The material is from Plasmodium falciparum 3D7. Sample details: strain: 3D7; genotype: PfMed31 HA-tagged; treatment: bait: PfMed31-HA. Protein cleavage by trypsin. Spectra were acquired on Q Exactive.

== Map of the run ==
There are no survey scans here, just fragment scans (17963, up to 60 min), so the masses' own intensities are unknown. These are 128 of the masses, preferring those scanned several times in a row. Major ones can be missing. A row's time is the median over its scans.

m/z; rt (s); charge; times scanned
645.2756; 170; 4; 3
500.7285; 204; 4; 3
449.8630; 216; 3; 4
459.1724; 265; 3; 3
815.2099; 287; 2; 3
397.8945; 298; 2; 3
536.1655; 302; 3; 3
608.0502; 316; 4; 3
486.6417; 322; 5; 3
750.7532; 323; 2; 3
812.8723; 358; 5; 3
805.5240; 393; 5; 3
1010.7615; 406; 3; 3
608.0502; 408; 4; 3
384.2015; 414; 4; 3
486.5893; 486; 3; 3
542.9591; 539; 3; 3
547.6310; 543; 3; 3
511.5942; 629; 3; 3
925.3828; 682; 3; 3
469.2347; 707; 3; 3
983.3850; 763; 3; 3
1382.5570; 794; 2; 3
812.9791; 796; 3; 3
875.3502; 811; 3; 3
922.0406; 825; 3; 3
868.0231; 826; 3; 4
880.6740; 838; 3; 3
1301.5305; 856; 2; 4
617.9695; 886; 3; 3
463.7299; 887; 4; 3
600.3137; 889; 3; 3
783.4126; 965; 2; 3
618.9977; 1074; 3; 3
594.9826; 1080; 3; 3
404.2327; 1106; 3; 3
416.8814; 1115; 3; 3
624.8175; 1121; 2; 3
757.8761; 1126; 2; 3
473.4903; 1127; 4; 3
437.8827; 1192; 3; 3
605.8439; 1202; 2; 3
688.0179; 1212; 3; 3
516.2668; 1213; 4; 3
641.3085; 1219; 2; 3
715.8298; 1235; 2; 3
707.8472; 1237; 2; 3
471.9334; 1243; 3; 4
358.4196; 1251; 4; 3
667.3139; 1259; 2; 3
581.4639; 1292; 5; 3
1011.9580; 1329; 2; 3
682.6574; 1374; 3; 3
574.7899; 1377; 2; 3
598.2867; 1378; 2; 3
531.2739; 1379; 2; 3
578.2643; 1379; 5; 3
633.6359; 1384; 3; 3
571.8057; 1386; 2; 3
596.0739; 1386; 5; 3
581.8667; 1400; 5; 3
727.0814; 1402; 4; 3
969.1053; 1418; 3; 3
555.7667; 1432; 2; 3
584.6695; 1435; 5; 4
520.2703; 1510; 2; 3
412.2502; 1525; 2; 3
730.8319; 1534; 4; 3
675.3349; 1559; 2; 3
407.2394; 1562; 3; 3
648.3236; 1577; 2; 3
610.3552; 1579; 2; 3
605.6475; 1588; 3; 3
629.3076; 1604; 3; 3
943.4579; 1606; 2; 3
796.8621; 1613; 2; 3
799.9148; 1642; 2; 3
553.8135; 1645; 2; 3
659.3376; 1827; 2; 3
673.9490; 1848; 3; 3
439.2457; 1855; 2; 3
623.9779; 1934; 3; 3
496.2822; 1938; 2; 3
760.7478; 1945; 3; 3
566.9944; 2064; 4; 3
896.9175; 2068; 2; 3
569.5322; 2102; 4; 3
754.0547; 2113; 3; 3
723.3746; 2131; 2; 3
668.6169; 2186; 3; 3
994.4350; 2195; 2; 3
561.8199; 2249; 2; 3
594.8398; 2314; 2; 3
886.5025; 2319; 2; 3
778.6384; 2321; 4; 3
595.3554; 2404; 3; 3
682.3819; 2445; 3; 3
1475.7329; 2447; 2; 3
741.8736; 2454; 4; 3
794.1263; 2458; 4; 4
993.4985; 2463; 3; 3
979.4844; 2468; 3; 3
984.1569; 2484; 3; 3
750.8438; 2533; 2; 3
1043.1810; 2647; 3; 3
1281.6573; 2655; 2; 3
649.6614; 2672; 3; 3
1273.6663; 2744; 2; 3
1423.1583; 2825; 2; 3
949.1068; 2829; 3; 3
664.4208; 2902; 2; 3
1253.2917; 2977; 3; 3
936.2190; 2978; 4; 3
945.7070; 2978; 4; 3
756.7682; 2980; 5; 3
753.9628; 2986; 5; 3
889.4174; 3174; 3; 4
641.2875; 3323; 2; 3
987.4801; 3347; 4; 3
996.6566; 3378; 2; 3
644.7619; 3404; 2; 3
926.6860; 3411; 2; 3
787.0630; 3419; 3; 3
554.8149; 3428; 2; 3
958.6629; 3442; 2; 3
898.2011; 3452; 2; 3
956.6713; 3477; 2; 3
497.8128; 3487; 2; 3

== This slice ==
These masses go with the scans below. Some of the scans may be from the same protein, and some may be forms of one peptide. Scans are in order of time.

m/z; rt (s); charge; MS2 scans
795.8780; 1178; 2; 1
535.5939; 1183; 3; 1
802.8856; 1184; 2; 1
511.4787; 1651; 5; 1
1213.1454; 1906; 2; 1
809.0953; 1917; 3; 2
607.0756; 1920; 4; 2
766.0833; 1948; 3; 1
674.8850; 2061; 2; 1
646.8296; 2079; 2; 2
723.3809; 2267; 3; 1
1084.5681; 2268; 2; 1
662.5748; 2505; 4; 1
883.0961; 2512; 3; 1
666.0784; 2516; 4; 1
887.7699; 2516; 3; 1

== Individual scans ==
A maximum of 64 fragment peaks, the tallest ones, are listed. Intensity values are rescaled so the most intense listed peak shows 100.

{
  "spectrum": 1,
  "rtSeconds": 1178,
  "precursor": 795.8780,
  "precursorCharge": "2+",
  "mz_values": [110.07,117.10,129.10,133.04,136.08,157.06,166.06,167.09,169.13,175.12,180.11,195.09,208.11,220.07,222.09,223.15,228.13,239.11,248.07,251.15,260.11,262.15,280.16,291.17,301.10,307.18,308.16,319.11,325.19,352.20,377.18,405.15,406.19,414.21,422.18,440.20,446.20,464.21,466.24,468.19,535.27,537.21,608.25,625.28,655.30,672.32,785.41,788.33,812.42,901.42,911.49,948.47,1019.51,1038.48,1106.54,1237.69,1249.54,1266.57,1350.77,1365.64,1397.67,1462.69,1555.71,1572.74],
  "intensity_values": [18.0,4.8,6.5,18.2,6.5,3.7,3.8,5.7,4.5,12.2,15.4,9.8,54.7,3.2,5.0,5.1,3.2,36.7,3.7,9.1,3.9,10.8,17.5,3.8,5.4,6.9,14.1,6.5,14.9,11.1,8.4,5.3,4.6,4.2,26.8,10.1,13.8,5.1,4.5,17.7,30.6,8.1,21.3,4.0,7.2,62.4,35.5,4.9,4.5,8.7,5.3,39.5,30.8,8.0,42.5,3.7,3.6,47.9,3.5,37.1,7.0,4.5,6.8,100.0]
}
Call: QPVC(cam)SAYLHLC(cam)SR (confidence 99%)
Marked peaks: [(110.07, "immonium H"), (133.04, "immonium C(cam)"), (136.08, "immonium Y"), (175.12, "y(1)"), (208.11, "b(2)-18"), (220.07, "internal C(cam)S-28"), (223.15, "internal LH-28"), (248.07, "internal C(cam)S"), (251.15, "internal LH"), (260.11, "internal VC(cam)"), (262.15, "y(2)"), (301.10, "internal C(cam)SA-18"), (307.18, "b(3)-18"), (308.16, "b(3)-17"), (319.11, "internal C(cam)SA"), (325.19, "b(3)"), (405.15, "y(3)-17"), (414.21, "internal YLH"), (422.18, "y(3)"), (468.19, "b(4)-17"), (535.27, "y(4)"), (625.28, "b(6)-18"), (655.30, "y(5)-17"), (672.32, "y(5)"), (785.41, "y(6)"), (788.33, "b(7)-18"), (901.42, "b(8)-18"), (948.47, "y(7)"), (1019.51, "y(8)"), (1038.48, "b(9)-18"), (1106.54, "y(9)"), (1249.54, "y(10)-17"), (1266.57, "y(10)"), (1365.64, "y(11)"), (1462.69, "y(12)")]

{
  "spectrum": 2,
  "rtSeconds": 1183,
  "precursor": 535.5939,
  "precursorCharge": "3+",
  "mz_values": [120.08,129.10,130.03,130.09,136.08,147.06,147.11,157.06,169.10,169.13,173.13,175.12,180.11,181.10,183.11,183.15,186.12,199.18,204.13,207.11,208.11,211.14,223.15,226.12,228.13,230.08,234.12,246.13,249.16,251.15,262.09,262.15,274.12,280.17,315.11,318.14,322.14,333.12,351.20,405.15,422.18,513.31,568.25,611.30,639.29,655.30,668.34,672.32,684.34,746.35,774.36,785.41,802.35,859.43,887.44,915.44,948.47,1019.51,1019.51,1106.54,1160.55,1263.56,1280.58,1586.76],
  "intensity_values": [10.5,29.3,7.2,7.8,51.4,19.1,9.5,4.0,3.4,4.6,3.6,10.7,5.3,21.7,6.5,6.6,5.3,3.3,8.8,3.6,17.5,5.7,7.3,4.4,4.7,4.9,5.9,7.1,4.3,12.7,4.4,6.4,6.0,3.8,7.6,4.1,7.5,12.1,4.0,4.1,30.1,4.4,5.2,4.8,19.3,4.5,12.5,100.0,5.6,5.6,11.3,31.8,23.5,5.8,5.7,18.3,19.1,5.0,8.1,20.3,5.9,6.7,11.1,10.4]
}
Compared with scan 1, the neutral mass is about 14.02 Da heavier. Shared peaks include scan 1's y(1), y(2), y(3), y(5), y(6), y(7), y(8) and y(9). Shifted by that mass: scan 1's y(10) to 1280.58.
Call: QPVC(pam)SAYLHLC(cam)SR (confidence 90%)
Marked peaks: [(136.08, "immonium Y"), (175.12, "y(1)"), (208.11, "b(2)-18"), (223.15, "internal LH-28"), (226.12, "b(2)"), (246.13, "internal VC(pam)-28"), (251.15, "internal LH"), (262.09, "internal C(pam)S"), (262.15, "y(2)"), (274.12, "internal VC(pam)"), (315.11, "internal C(pam)SA-18"), (322.14, "internal SAY"), (333.12, "internal C(pam)SA"), (405.15, "y(3)-17"), (422.18, "y(3)"), (568.25, "b(5)-18"), (639.29, "b(6)-18"), (655.30, "y(5)-17"), (672.32, "y(5)"), (785.41, "y(6)"), (802.35, "b(7)-18"), (915.44, "b(8)-18"), (948.47, "y(7)"), (1019.51, "y(8)"), (1106.54, "y(9)"), (1263.56, "y(10)-17"), (1280.58, "y(10)")]

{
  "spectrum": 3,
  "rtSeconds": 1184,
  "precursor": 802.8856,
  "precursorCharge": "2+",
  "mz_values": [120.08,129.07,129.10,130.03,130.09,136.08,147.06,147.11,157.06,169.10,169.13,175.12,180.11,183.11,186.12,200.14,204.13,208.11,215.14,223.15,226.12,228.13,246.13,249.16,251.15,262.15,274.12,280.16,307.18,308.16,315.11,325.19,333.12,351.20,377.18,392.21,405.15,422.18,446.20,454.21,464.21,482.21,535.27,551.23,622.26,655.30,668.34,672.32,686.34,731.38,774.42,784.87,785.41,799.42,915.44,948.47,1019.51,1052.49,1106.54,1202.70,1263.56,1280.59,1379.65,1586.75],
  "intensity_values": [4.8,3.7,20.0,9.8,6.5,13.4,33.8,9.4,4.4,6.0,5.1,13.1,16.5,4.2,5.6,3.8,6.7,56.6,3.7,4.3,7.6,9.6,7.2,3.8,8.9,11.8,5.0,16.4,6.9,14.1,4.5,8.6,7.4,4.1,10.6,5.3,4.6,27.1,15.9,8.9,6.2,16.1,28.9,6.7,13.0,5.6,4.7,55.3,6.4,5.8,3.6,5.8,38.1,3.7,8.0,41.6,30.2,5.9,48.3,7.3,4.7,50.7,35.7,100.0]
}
The same neutral mass as scan 2, in a different charge state and at about the same time. The peaks in common include scan 2's y(2), y(3), y(5), y(6), y(7), y(8), y(9) and y(10).
Call: QPVC(pam)SAYLHLC(cam)SR (confidence 90%)
Marked peaks: [(136.08, "immonium Y"), (175.12, "y(1)"), (208.11, "b(2)-18"), (223.15, "internal LH-28"), (226.12, "b(2)"), (246.13, "internal VC(pam)-28"), (251.15, "internal LH"), (262.15, "y(2)"), (274.12, "internal VC(pam)"), (307.18, "b(3)-18"), (308.16, "b(3)-17"), (315.11, "internal C(pam)SA-18"), (325.19, "b(3)"), (333.12, "internal C(pam)SA"), (405.15, "y(3)-17"), (422.18, "y(3)"), (482.21, "b(4)-17"), (535.27, "y(4)"), (655.30, "y(5)-17"), (672.32, "y(5)"), (785.41, "y(6)"), (915.44, "b(8)-18"), (948.47, "y(7)"), (1019.51, "y(8)"), (1052.49, "b(9)-18"), (1106.54, "y(9)"), (1263.56, "y(10)-17"), (1280.59, "y(10)"), (1379.65, "y(11)")]

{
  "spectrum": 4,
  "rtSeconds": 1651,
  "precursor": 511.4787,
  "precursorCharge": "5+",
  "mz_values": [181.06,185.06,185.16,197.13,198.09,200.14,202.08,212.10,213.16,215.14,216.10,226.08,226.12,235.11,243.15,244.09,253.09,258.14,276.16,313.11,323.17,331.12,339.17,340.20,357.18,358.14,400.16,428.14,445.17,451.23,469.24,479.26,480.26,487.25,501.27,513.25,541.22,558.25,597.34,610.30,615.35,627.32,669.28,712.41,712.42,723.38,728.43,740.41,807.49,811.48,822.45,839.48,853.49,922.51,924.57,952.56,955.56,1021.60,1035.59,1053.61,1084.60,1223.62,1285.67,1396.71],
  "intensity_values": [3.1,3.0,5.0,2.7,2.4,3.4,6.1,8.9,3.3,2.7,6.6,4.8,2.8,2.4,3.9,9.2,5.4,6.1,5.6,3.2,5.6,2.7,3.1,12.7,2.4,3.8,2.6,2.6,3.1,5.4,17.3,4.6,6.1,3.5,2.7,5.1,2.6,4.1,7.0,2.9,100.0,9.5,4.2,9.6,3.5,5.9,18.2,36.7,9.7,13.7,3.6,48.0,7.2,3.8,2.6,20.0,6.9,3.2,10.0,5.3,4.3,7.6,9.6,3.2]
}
Call: KVHDFLVLTSQSNENLLPNKEK (confidence 99%)
Marked peaks: [(185.16, "internal LV-28"), (197.13, "internal LT-18"), (198.09, "internal SQ-18"), (202.08, "internal SN"), (212.10, "internal PN"), (213.16, "internal LV"), (215.14, "internal LT"), (216.10, "internal SQ"), (226.08, "internal NE-18"), (243.15, "internal NK"), (244.09, "internal NE"), (253.09, "internal HD"), (258.14, "y(2)-18"), (276.16, "y(2)"), (313.11, "internal SNE-18"), (331.12, "internal SNE"), (339.17, "internal ENL-18"), (340.20, "internal PNK"), (357.18, "internal ENL"), (358.14, "internal NEN"), (400.16, "internal HDF"), (445.17, "internal SNEN"), (469.24, "internal PNKE"), (480.26, "b(4)"), (501.27, "y(4)-17"), (513.25, "internal HDFL"), (597.34, "y(5)-18"), (610.30, "b(5)-17"), (615.35, "y(5)"), (627.32, "b(5)"), (712.41, "a(6)"), (723.38, "b(6)-17"), (728.43, "y(6)"), (740.41, "b(6)"), (811.48, "a(7)"), (822.45, "b(7)-17"), (839.48, "b(7)"), (924.57, "a(8)"), (952.56, "b(8)"), (955.56, "y(8)"), (1053.61, "b(9)"), (1084.60, "y(9)"), (1285.67, "y(11)"), (1396.71, "y(12)-17")]

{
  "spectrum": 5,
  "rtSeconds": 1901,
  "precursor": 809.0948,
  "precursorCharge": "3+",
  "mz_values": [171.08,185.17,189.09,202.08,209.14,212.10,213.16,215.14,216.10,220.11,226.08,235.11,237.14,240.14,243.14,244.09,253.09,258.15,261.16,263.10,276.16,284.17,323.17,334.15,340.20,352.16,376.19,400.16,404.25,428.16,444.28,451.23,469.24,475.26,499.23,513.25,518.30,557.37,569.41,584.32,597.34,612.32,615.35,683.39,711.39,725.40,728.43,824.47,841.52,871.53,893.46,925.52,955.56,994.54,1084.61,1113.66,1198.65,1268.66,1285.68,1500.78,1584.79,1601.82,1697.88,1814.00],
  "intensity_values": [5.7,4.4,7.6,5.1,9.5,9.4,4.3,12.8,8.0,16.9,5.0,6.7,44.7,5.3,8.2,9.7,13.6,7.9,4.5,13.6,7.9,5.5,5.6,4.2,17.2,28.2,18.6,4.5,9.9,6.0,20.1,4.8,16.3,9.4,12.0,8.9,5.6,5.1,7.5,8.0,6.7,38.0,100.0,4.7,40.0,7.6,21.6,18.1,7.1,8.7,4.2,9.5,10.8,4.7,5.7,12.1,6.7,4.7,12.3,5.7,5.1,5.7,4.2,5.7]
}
Relative to scan 4, this peptide measures about 128.09 Da lighter. The peaks in common include scan 4's y(2), y(5), y(6), y(8), y(9) and y(11). Moved by the same mass: that scan's b(4) to 352.16 (b(3) here), b(5) to 499.23 (b(4) here), b(6) to 612.32 (b(5) here), b(7) to 711.39 (b(6) here), b(8) to 824.47 (b(7) here).
Call: VHDFLVLTSQSNENLLPNKEK (confidence 99%)
Marked peaks: [(171.08, "internal TS-18"), (185.17, "internal LV-28"), (189.09, "internal TS"), (202.08, "internal SN"), (209.14, "a(2)"), (212.10, "internal PN"), (213.16, "internal LV"), (215.14, "internal LT"), (216.10, "internal SQ"), (226.08, "internal NE-18"), (235.11, "internal DF-28"), (237.14, "b(2)"), (244.09, "internal NE"), (253.09, "internal HD"), (258.15, "y(2)-18"), (261.16, "internal FL"), (263.10, "internal DF"), (276.16, "y(2)"), (334.15, "b(3)-18"), (340.20, "internal PNK"), (352.16, "b(3)"), (376.19, "internal DFL"), (400.16, "internal HDF"), (404.25, "y(3)"), (469.24, "internal PNKE"), (475.26, "internal DFLV"), (499.23, "b(4)"), (513.25, "internal HDFL"), (518.30, "y(4)"), (584.32, "a(5)"), (597.34, "y(5)-18"), (612.32, "b(5)"), (615.35, "y(5)"), (683.39, "a(6)"), (711.39, "b(6)"), (728.43, "y(6)"), (824.47, "b(7)"), (841.52, "y(7)"), (925.52, "b(8)"), (955.56, "y(8)"), (994.54, "b(9)-18"), (1084.61, "y(9)"), (1198.65, "y(10)"), (1268.66, "y(11)-17"), (1285.68, "y(11)"), (1500.78, "y(13)"), (1601.82, "y(14)")]

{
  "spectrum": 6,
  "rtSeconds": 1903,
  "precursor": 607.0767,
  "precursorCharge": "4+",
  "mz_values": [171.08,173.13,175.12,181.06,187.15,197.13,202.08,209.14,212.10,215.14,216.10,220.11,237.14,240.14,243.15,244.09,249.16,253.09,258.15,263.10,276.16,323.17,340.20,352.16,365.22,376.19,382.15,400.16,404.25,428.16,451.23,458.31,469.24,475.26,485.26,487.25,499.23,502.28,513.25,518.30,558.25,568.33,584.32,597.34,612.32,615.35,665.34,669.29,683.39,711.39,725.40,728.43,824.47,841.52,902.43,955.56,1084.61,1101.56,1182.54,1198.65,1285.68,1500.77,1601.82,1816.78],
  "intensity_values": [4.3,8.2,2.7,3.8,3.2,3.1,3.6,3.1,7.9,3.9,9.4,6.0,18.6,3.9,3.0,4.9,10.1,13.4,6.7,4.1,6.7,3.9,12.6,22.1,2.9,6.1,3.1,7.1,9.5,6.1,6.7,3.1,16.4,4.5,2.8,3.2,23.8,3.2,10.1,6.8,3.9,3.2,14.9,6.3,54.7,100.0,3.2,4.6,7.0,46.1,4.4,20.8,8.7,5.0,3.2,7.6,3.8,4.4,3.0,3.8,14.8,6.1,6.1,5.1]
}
The same neutral mass as scan 5, in a different charge state and at about the same time. Recurring here: that scan's y(6), y(7), y(8), y(9), y(10), y(11), y(13) and y(14).
Call: VHDFLVLTSQSNENLLPNKEK (confidence 90%)
Marked peaks: [(187.15, "internal LT-28"), (197.13, "internal LT-18"), (202.08, "internal SN"), (209.14, "a(2)"), (212.10, "internal PN"), (215.14, "internal LT"), (216.10, "internal SQ"), (237.14, "b(2)"), (243.15, "internal NK"), (244.09, "internal NE"), (253.09, "internal HD"), (258.15, "y(2)-18"), (263.10, "internal DF"), (276.16, "y(2)"), (340.20, "internal PNK"), (352.16, "b(3)"), (376.19, "internal DFL"), (400.16, "internal HDF"), (404.25, "y(3)"), (469.24, "internal PNKE"), (475.26, "internal DFLV"), (499.23, "b(4)"), (513.25, "internal HDFL"), (518.30, "y(4)"), (584.32, "a(5)"), (597.34, "y(5)-18"), (612.32, "b(5)"), (615.35, "y(5)"), (683.39, "a(6)"), (711.39, "b(6)"), (728.43, "y(6)"), (824.47, "b(7)"), (841.52, "y(7)"), (955.56, "y(8)"), (1084.61, "y(9)"), (1198.65, "y(10)"), (1285.68, "y(11)"), (1500.77, "y(13)"), (1601.82, "y(14)")]

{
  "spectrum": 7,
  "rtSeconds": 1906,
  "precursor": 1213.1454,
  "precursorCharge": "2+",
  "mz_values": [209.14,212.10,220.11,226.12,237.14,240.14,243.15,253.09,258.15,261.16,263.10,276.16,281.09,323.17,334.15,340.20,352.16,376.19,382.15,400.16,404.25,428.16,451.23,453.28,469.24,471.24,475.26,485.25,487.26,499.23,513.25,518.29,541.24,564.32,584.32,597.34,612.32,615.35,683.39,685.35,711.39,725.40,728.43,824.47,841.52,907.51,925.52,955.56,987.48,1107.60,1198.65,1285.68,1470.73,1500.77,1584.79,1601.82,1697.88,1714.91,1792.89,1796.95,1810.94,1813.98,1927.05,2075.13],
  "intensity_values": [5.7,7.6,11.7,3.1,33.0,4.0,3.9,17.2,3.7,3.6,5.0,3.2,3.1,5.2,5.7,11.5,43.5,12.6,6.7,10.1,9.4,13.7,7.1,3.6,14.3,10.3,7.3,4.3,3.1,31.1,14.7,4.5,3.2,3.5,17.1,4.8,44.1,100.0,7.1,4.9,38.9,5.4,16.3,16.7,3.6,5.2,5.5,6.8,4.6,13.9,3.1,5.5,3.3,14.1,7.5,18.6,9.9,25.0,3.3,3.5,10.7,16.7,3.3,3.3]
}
Same neutral mass as scan 6, at another charge and at about the same time. Recurring here: that scan's y(5), y(6), y(7), y(8), y(10), y(11), y(13) and y(14).
Call: VHDFLVLTSQSNENLLPNKEK (confidence 99%)
Marked peaks: [(209.14, "a(2)"), (212.10, "internal PN"), (237.14, "b(2)"), (243.15, "internal NK"), (253.09, "internal HD"), (258.15, "y(2)-18"), (261.16, "internal FL"), (263.10, "internal DF"), (276.16, "y(2)"), (334.15, "b(3)-18"), (340.20, "internal PNK"), (352.16, "b(3)"), (376.19, "internal DFL"), (400.16, "internal HDF"), (404.25, "y(3)"), (453.28, "internal LPNK"), (469.24, "internal PNKE"), (471.24, "a(4)"), (475.26, "internal DFLV"), (499.23, "b(4)"), (513.25, "internal HDFL"), (518.29, "y(4)"), (584.32, "a(5)"), (597.34, "y(5)-18"), (612.32, "b(5)"), (615.35, "y(5)"), (683.39, "a(6)"), (711.39, "b(6)"), (728.43, "y(6)"), (824.47, "b(7)"), (841.52, "y(7)"), (907.51, "b(8)-18"), (925.52, "b(8)"), (955.56, "y(8)"), (1198.65, "y(10)"), (1285.68, "y(11)"), (1470.73, "b(13)"), (1500.77, "y(13)"), (1601.82, "y(14)"), (1714.91, "y(15)"), (1796.95, "y(16)-17"), (1810.94, "b(16)"), (1813.98, "y(16)"), (1927.05, "y(17)")]

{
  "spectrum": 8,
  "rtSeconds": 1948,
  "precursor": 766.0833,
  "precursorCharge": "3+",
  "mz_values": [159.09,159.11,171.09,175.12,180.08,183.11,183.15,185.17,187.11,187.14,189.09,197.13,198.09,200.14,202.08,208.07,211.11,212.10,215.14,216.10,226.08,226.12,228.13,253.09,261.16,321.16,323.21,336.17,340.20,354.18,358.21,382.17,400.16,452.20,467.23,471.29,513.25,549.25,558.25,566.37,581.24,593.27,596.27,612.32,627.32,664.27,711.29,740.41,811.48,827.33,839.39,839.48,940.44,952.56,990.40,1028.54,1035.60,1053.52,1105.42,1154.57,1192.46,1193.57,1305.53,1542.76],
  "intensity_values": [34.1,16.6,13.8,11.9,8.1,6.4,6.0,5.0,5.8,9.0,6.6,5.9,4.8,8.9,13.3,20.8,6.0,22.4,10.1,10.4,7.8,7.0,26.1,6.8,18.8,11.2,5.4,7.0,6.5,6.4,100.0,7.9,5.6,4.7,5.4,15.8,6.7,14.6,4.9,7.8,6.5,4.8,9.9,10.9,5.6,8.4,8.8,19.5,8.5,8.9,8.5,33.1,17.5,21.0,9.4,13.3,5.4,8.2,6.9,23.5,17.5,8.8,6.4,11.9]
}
Against scan 4, the neutral mass is about 257.13 Da lighter. Shared peaks include that scan's b(5), b(6), b(7) and b(8). Moved by the same mass: scan 4's y(5) to 358.21 (y(3) here), y(6) to 471.29 (y(4) here), y(11) to 1028.54 (y(9) here).
Call: KVHDFLVLTSQSNENLLPNK (confidence 90%)
Marked peaks: [(261.16, "y(2)"), (340.20, "y(3)-18"), (358.21, "y(3)"), (400.16, "internal HDF"), (471.29, "y(4)"), (513.25, "internal HDFL"), (627.32, "b(5)"), (740.41, "b(6)"), (811.48, "a(7)"), (839.48, "b(7)"), (952.56, "b(8)"), (1028.54, "y(9)"), (1035.60, "b(9)-18")]

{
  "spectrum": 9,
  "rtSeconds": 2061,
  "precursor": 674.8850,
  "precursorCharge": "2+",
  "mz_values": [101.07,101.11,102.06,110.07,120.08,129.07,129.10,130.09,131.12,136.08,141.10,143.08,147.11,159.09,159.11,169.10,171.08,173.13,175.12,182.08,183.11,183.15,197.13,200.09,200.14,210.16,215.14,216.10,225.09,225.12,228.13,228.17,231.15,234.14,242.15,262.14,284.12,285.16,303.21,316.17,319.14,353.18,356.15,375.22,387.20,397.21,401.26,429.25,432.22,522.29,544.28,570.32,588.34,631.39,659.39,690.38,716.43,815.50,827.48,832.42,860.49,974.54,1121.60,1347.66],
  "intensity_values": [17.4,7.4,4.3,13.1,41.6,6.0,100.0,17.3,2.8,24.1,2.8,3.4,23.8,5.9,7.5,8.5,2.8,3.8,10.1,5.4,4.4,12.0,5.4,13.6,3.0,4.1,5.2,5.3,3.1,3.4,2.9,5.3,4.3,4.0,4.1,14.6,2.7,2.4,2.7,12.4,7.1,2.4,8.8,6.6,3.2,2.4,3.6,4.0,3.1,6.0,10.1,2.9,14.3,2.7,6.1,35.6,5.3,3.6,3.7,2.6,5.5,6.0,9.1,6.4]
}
Call: KVFNGIPAFLDK (confidence 99%)
Marked peaks: [(101.11, "a(1)"), (120.08, "immonium F"), (129.10, "y(1)-18"), (130.09, "y(1)-17"), (147.11, "y(1)"), (210.16, "b(2)-18"), (228.17, "b(2)"), (262.14, "y(2)"), (285.16, "internal NGI"), (316.17, "internal PAF"), (319.14, "internal FNG"), (375.22, "y(3)"), (429.25, "internal IPAF"), (432.22, "internal FNGI"), (522.29, "y(4)"), (544.28, "internal PAFLD"), (631.39, "a(6)"), (659.39, "b(6)"), (690.38, "y(6)"), (827.48, "b(8)"), (860.49, "y(8)"), (974.54, "b(9)"), (1121.60, "y(10)")]

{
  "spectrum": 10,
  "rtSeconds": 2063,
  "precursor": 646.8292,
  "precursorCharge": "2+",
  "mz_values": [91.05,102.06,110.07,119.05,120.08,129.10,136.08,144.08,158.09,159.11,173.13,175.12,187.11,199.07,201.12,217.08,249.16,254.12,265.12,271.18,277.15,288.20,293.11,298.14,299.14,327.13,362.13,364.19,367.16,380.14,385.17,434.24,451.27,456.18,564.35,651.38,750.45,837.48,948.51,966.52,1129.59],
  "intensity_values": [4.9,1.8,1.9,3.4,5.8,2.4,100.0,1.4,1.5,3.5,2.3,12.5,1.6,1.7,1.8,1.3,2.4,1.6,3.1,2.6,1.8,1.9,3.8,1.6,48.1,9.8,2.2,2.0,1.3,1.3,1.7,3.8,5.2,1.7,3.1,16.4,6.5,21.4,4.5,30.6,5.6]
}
Call: YYESVSIYIR (confidence 99%)
Marked peaks: [(102.06, "immonium E"), (136.08, "immonium Y"), (158.09, "y(1)-17"), (159.11, "internal SV-28"), (173.13, "internal SI-28"), (175.12, "y(1)"), (187.11, "internal SV"), (199.07, "internal ES-18"), (201.12, "internal SI"), (217.08, "internal ES"), (249.16, "internal IY-28"), (265.12, "internal YE-28"), (271.18, "y(2)-17"), (277.15, "internal IY"), (288.20, "y(2)"), (293.11, "internal YE"), (299.14, "a(2)"), (327.13, "b(2)"), (362.13, "internal YES-18"), (364.19, "internal SIY"), (380.14, "internal YES"), (434.24, "y(3)-17"), (451.27, "y(3)"), (456.18, "b(3)"), (564.35, "y(4)"), (651.38, "y(5)"), (750.45, "y(6)"), (837.48, "y(7)"), (948.51, "y(8)-18"), (966.52, "y(8)"), (1129.59, "y(9)")]

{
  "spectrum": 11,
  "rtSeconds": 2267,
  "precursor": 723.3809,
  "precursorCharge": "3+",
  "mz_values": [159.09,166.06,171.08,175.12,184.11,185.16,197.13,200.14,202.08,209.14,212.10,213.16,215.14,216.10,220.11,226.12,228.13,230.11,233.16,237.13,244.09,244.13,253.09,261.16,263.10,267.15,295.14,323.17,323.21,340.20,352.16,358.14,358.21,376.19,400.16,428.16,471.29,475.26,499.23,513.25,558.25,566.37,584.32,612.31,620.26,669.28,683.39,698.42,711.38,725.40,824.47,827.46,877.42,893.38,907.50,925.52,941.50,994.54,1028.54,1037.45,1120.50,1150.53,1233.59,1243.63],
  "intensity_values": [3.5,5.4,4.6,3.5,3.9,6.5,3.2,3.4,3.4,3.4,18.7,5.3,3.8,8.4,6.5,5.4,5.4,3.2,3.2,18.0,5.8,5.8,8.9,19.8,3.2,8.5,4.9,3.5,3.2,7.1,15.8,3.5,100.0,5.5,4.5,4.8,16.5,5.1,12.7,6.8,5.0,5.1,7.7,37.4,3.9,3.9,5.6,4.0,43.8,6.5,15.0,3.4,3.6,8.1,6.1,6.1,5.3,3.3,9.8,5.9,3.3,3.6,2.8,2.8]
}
Against scan 8, the neutral mass is about 128.11 Da lighter. The peaks in common include that scan's y(2), y(3), y(4) and y(9). Shifted by that mass: that scan's b(5) to 499.23 (b(4) here), b(6) to 612.31 (b(5) here), b(7) to 711.38 (b(6) here), b(8) to 824.47 (b(7) here).
Call: VHDFLVLTSQSNENLLPNK (confidence 99%)
Marked peaks: [(184.11, "internal PN-28"), (185.16, "internal LV-28"), (197.13, "internal LT-18"), (200.14, "internal NL-28"), (202.08, "internal SN"), (209.14, "a(2)"), (212.10, "internal PN"), (213.16, "internal LV"), (215.14, "internal LT"), (216.10, "internal SQ"), (228.13, "internal NL"), (237.13, "b(2)"), (244.09, "internal NE"), (244.13, "y(2)-17"), (253.09, "internal HD"), (261.16, "y(2)"), (263.10, "internal DF"), (340.20, "y(3)-18"), (352.16, "b(3)"), (358.14, "internal NEN"), (358.21, "y(3)"), (376.19, "internal DFL"), (400.16, "internal HDF"), (471.29, "y(4)"), (475.26, "internal DFLV"), (499.23, "b(4)"), (513.25, "internal HDFL"), (584.32, "a(5)"), (612.31, "b(5)"), (683.39, "a(6)"), (698.42, "y(6)"), (711.38, "b(6)"), (824.47, "b(7)"), (827.46, "y(7)"), (907.50, "b(8)-18"), (925.52, "b(8)"), (941.50, "y(8)"), (994.54, "b(9)-18"), (1028.54, "y(9)"), (1243.63, "y(11)")]

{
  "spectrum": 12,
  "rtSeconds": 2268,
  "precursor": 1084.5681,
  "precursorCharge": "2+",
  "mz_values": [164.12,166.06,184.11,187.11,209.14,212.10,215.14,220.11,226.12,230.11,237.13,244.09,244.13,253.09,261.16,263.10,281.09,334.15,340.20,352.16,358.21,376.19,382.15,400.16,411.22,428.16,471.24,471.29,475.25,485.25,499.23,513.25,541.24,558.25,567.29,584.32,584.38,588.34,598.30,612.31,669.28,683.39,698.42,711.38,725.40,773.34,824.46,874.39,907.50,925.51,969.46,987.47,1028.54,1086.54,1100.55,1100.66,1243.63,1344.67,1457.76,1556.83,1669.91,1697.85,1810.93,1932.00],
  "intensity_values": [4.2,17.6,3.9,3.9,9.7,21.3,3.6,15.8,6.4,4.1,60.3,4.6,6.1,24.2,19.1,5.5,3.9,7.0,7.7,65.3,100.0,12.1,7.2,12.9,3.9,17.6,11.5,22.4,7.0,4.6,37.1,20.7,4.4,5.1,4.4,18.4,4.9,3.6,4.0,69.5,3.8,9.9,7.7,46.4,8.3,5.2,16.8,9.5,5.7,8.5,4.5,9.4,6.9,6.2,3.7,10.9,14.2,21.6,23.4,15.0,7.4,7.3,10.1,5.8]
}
The same neutral mass as scan 11, in a different charge state and at about the same time. Recurring here: that scan's b(7), b(8), y(2), y(3), y(4), y(6), y(9) and y(11).
Call: VHDFLVLTSQSNENLLPNK (confidence 99%)
Marked peaks: [(184.11, "internal PN-28"), (209.14, "a(2)"), (212.10, "internal PN"), (215.14, "internal LT"), (237.13, "b(2)"), (244.09, "internal NE"), (244.13, "y(2)-17"), (253.09, "internal HD"), (261.16, "y(2)"), (263.10, "internal DF"), (334.15, "b(3)-18"), (340.20, "y(3)-18"), (352.16, "b(3)"), (358.21, "y(3)"), (376.19, "internal DFL"), (400.16, "internal HDF"), (471.24, "a(4)"), (471.29, "y(4)"), (475.25, "internal DFLV"), (499.23, "b(4)"), (513.25, "internal HDFL"), (584.32, "a(5)"), (584.38, "y(5)"), (612.31, "b(5)"), (683.39, "a(6)"), (698.42, "y(6)"), (711.38, "b(6)"), (824.46, "b(7)"), (907.50, "b(8)-18"), (925.51, "b(8)"), (1028.54, "y(9)"), (1243.63, "y(11)"), (1344.67, "y(12)"), (1457.76, "y(13)"), (1556.83, "y(14)"), (1669.91, "y(15)"), (1697.85, "b(15)"), (1810.93, "b(16)"), (1932.00, "y(17)")]

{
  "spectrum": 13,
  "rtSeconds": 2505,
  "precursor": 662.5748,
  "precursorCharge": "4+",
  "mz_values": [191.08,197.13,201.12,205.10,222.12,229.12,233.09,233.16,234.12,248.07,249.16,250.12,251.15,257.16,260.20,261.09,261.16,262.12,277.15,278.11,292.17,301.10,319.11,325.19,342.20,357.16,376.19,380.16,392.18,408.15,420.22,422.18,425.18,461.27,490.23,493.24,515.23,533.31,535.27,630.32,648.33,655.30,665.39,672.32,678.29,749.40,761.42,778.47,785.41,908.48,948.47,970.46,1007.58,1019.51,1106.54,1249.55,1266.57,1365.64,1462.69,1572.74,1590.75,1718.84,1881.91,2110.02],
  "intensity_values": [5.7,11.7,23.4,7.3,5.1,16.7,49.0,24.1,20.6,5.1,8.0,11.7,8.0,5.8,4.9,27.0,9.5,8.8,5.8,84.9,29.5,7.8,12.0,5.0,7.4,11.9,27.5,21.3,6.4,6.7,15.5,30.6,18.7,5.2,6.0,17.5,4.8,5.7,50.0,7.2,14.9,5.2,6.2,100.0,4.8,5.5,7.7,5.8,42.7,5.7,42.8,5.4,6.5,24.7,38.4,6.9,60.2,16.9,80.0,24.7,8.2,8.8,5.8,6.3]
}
Compared with scan 1, the neutral mass is about 1056.53 Da heavier. Recurring here: that scan's y(5), y(6), y(7), y(8), y(9), y(10), y(11) and y(12).
Call: YNFLDIYKQPVC(cam)SAYLHLC(cam)SR (confidence 99%)
Marked peaks: [(197.13, "internal PV"), (201.12, "internal LD-28"), (229.12, "internal LD"), (233.16, "internal FL-28"), (234.12, "internal NF-28"), (248.07, "internal C(cam)S"), (249.16, "internal IY-28"), (250.12, "a(2)"), (251.15, "internal LH"), (257.16, "internal KQ"), (261.09, "b(2)-17"), (261.16, "internal FL"), (262.12, "internal NF"), (277.15, "internal IY"), (278.11, "b(2)"), (292.17, "internal YK"), (301.10, "internal C(cam)SA-18"), (319.11, "internal C(cam)SA"), (325.19, "internal QPV"), (342.20, "internal LDI"), (357.16, "internal PVC(cam)"), (376.19, "internal FLD"), (392.18, "internal DIY"), (408.15, "b(3)-17"), (420.22, "internal YKQ"), (422.18, "y(3)"), (425.18, "b(3)"), (490.23, "internal NFLD"), (515.23, "internal PVC(cam)SA"), (533.31, "internal IYKQ"), (535.27, "y(4)"), (655.30, "y(5)-17"), (672.32, "y(5)"), (678.29, "internal PVC(cam)SAY"), (785.41, "y(6)"), (948.47, "y(7)"), (1019.51, "y(8)"), (1106.54, "y(9)"), (1249.55, "y(10)-17"), (1266.57, "y(10)"), (1365.64, "y(11)"), (1462.69, "y(12)"), (1572.74, "y(13)-18"), (1590.75, "y(13)"), (1718.84, "y(14)"), (1881.91, "y(15)"), (2110.02, "y(17)")]

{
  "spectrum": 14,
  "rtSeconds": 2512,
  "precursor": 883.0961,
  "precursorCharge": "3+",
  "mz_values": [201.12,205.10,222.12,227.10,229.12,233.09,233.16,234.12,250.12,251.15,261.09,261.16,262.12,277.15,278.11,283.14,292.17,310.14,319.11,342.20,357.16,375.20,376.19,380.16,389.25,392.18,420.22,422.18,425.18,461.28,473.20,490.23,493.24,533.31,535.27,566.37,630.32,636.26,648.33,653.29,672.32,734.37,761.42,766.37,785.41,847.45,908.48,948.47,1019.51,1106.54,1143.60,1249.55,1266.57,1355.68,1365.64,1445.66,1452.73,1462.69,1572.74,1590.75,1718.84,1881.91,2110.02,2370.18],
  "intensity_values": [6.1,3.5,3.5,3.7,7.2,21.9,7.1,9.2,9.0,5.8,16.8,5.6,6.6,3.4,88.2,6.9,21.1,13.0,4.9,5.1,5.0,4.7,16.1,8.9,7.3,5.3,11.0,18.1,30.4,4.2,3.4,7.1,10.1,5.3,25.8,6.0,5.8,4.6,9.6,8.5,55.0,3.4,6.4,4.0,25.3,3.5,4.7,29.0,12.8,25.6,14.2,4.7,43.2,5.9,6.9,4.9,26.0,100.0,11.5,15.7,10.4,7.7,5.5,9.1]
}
The same neutral mass as scan 13, in a different charge state and at about the same time. Recurring here: scan 13's y(9), y(10), y(11), y(12), y(13), y(14), y(15) and y(17).
Call: YNFLDIYKQPVC(cam)SAYLHLC(cam)SR (confidence 99%)
Marked peaks: [(201.12, "internal LD-28"), (229.12, "internal LD"), (233.16, "internal FL-28"), (234.12, "internal NF-28"), (250.12, "a(2)"), (251.15, "internal LH"), (261.09, "b(2)-17"), (261.16, "internal FL"), (262.12, "internal NF"), (277.15, "internal IY"), (278.11, "b(2)"), (292.17, "internal YK"), (319.11, "internal C(cam)SA"), (342.20, "internal LDI"), (357.16, "internal PVC(cam)"), (375.20, "internal NFL"), (376.19, "internal FLD"), (392.18, "internal DIY"), (420.22, "internal YKQ"), (422.18, "y(3)"), (425.18, "b(3)"), (490.23, "internal NFLD"), (533.31, "internal IYKQ"), (535.27, "y(4)"), (636.26, "b(5)-17"), (653.29, "b(5)"), (672.32, "y(5)"), (766.37, "b(6)"), (785.41, "y(6)"), (948.47, "y(7)"), (1019.51, "y(8)"), (1106.54, "y(9)"), (1249.55, "y(10)-17"), (1266.57, "y(10)"), (1365.64, "y(11)"), (1445.66, "y(12)-17"), (1462.69, "y(12)"), (1572.74, "y(13)-18"), (1590.75, "y(13)"), (1718.84, "y(14)"), (1881.91, "y(15)"), (2110.02, "y(17)"), (2370.18, "y(19)")]
Probably co-isolated: FYPPDPAQLTEDITR (2+, m/z 881.93): y(3) 389.25, y(6) 734.37, y(7) 847.45, y(10) 1143.60, y(12) 1355.68, y(13) 1452.73

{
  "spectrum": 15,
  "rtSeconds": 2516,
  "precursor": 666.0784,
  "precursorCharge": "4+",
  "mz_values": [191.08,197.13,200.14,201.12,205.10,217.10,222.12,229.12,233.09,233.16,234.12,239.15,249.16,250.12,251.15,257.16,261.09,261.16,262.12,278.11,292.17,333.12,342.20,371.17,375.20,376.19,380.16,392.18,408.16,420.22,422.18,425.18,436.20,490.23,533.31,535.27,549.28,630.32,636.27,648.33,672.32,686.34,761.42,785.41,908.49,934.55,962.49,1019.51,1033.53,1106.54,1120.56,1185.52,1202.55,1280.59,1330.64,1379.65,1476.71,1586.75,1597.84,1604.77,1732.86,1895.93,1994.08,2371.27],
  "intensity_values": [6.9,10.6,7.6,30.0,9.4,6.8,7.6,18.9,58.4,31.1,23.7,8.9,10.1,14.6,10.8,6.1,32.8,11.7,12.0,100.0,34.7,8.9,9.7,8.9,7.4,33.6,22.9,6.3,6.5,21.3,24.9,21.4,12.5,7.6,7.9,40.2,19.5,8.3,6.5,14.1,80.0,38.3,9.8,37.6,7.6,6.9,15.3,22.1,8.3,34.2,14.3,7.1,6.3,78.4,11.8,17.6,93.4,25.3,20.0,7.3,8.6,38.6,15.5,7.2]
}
Relative to scan 13, the neutral mass is about 14.01 Da heavier. The peaks in common include scan 13's b(2), b(3), y(3), y(4), y(5), y(6), y(8) and y(9). Shifted by that mass: scan 13's y(10) to 1280.59, y(11) to 1379.65, y(12) to 1476.71, y(13) to 1604.77, y(14) to 1732.86.
Call: YNFLDIYKQPVC(pam)SAYLHLC(cam)SR (confidence 90%)
Marked peaks: [(197.13, "internal PV"), (201.12, "internal LD-28"), (229.12, "internal LD"), (233.16, "internal FL-28"), (234.12, "internal NF-28"), (250.12, "a(2)"), (251.15, "internal LH"), (257.16, "internal KQ"), (261.09, "b(2)-17"), (261.16, "internal FL"), (262.12, "internal NF"), (278.11, "b(2)"), (292.17, "internal YK"), (333.12, "internal C(pam)SA"), (342.20, "internal LDI"), (371.17, "internal PVC(pam)"), (375.20, "internal NFL"), (376.19, "internal FLD"), (392.18, "internal DIY"), (408.16, "b(3)-17"), (420.22, "internal YKQ"), (422.18, "y(3)"), (425.18, "b(3)"), (490.23, "internal NFLD"), (533.31, "internal IYKQ"), (535.27, "y(4)"), (636.27, "b(5)-17"), (672.32, "y(5)"), (785.41, "y(6)"), (1019.51, "y(8)"), (1106.54, "y(9)"), (1120.56, "b(18)(2+)"), (1280.59, "y(10)"), (1379.65, "y(11)"), (1476.71, "y(12)"), (1586.75, "y(13)-18"), (1604.77, "y(13)"), (1732.86, "y(14)"), (1895.93, "y(15)")]

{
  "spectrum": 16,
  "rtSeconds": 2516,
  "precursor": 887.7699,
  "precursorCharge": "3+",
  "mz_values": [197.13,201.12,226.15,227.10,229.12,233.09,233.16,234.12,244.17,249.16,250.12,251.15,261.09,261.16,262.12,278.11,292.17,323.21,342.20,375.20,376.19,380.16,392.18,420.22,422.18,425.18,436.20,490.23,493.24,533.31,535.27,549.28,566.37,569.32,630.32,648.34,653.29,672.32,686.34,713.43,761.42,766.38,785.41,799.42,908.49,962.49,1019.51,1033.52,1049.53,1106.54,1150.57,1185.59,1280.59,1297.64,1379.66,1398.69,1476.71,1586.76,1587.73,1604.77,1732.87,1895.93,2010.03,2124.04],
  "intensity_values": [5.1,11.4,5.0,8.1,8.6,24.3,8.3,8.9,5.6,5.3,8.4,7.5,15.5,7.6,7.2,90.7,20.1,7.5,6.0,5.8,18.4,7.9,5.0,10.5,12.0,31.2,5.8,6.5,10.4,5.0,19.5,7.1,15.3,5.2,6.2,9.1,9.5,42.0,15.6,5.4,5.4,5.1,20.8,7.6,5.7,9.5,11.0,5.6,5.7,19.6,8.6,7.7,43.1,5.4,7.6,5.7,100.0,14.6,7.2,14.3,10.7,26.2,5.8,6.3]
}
The same neutral mass as scan 15, at another charge and at about the same time. Shared peaks include that scan's y(8), y(9), y(10), y(11), y(12), y(13), y(14) and y(15).
Call: YNFLDIYKQPVC(pam)SAYLHLC(cam)SR (confidence 90%)
Marked peaks: [(197.13, "internal PV"), (201.12, "internal LD-28"), (229.12, "internal LD"), (233.16, "internal FL-28"), (234.12, "internal NF-28"), (250.12, "a(2)"), (251.15, "internal LH"), (261.09, "b(2)-17"), (261.16, "internal FL"), (262.12, "internal NF"), (278.11, "b(2)"), (292.17, "internal YK"), (342.20, "internal LDI"), (375.20, "internal NFL"), (376.19, "internal FLD"), (392.18, "internal DIY"), (420.22, "internal YKQ"), (422.18, "y(3)"), (425.18, "b(3)"), (490.23, "internal NFLD"), (533.31, "internal IYKQ"), (535.27, "y(4)"), (653.29, "b(5)"), (672.32, "y(5)"), (766.38, "b(6)"), (785.41, "y(6)"), (1019.51, "y(8)"), (1106.54, "y(9)"), (1185.59, "b(9)"), (1280.59, "y(10)"), (1379.66, "y(11)"), (1476.71, "y(12)"), (1586.76, "y(13)-18"), (1587.73, "y(13)-17"), (1604.77, "y(13)"), (1732.87, "y(14)"), (1895.93, "y(15)"), (2124.04, "y(17)")]

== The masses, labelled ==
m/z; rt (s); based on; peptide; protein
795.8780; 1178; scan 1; QPVC(cam)SAYLHLC(cam)SR; RhopH2
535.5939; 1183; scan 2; QPVC(pam)SAYLHLC(cam)SR; RhopH2
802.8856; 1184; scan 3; QPVC(pam)SAYLHLC(cam)SR; RhopH2
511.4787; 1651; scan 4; KVHDFLVLTSQSNENLLPNKEK; RhopH2
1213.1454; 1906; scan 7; VHDFLVLTSQSNENLLPNKEK; RhopH2
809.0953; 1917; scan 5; VHDFLVLTSQSNENLLPNKEK; RhopH2
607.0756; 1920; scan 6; VHDFLVLTSQSNENLLPNKEK; RhopH2
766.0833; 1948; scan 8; KVHDFLVLTSQSNENLLPNK; RhopH2
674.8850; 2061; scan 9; KVFNGIPAFLDK; RhopH2
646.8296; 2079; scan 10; YYESVSIYIR; RhopH2
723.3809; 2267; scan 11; VHDFLVLTSQSNENLLPNK; RhopH2
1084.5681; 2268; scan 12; VHDFLVLTSQSNENLLPNK; RhopH2
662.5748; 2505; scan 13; YNFLDIYKQPVC(cam)SAYLHLC(cam)SR; RhopH2
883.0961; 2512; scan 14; YNFLDIYKQPVC(cam)SAYLHLC(cam)SR; RhopH2
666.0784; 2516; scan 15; YNFLDIYKQPVC(pam)SAYLHLC(cam)SR; RhopH2
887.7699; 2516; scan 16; YNFLDIYKQPVC(pam)SAYLHLC(cam)SR; RhopH2

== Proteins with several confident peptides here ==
- Scans 1, 2, 3, 4, 5, 6, 7, 8, 9, 10, 11, 12, 13, 14, 15 and 16: 8 peptides of High molecular weight rhoptry protein 2 (RhopH2, C0H571). These scans cover residues 169-190, 222-252 and 255-266 of its 1378 residues.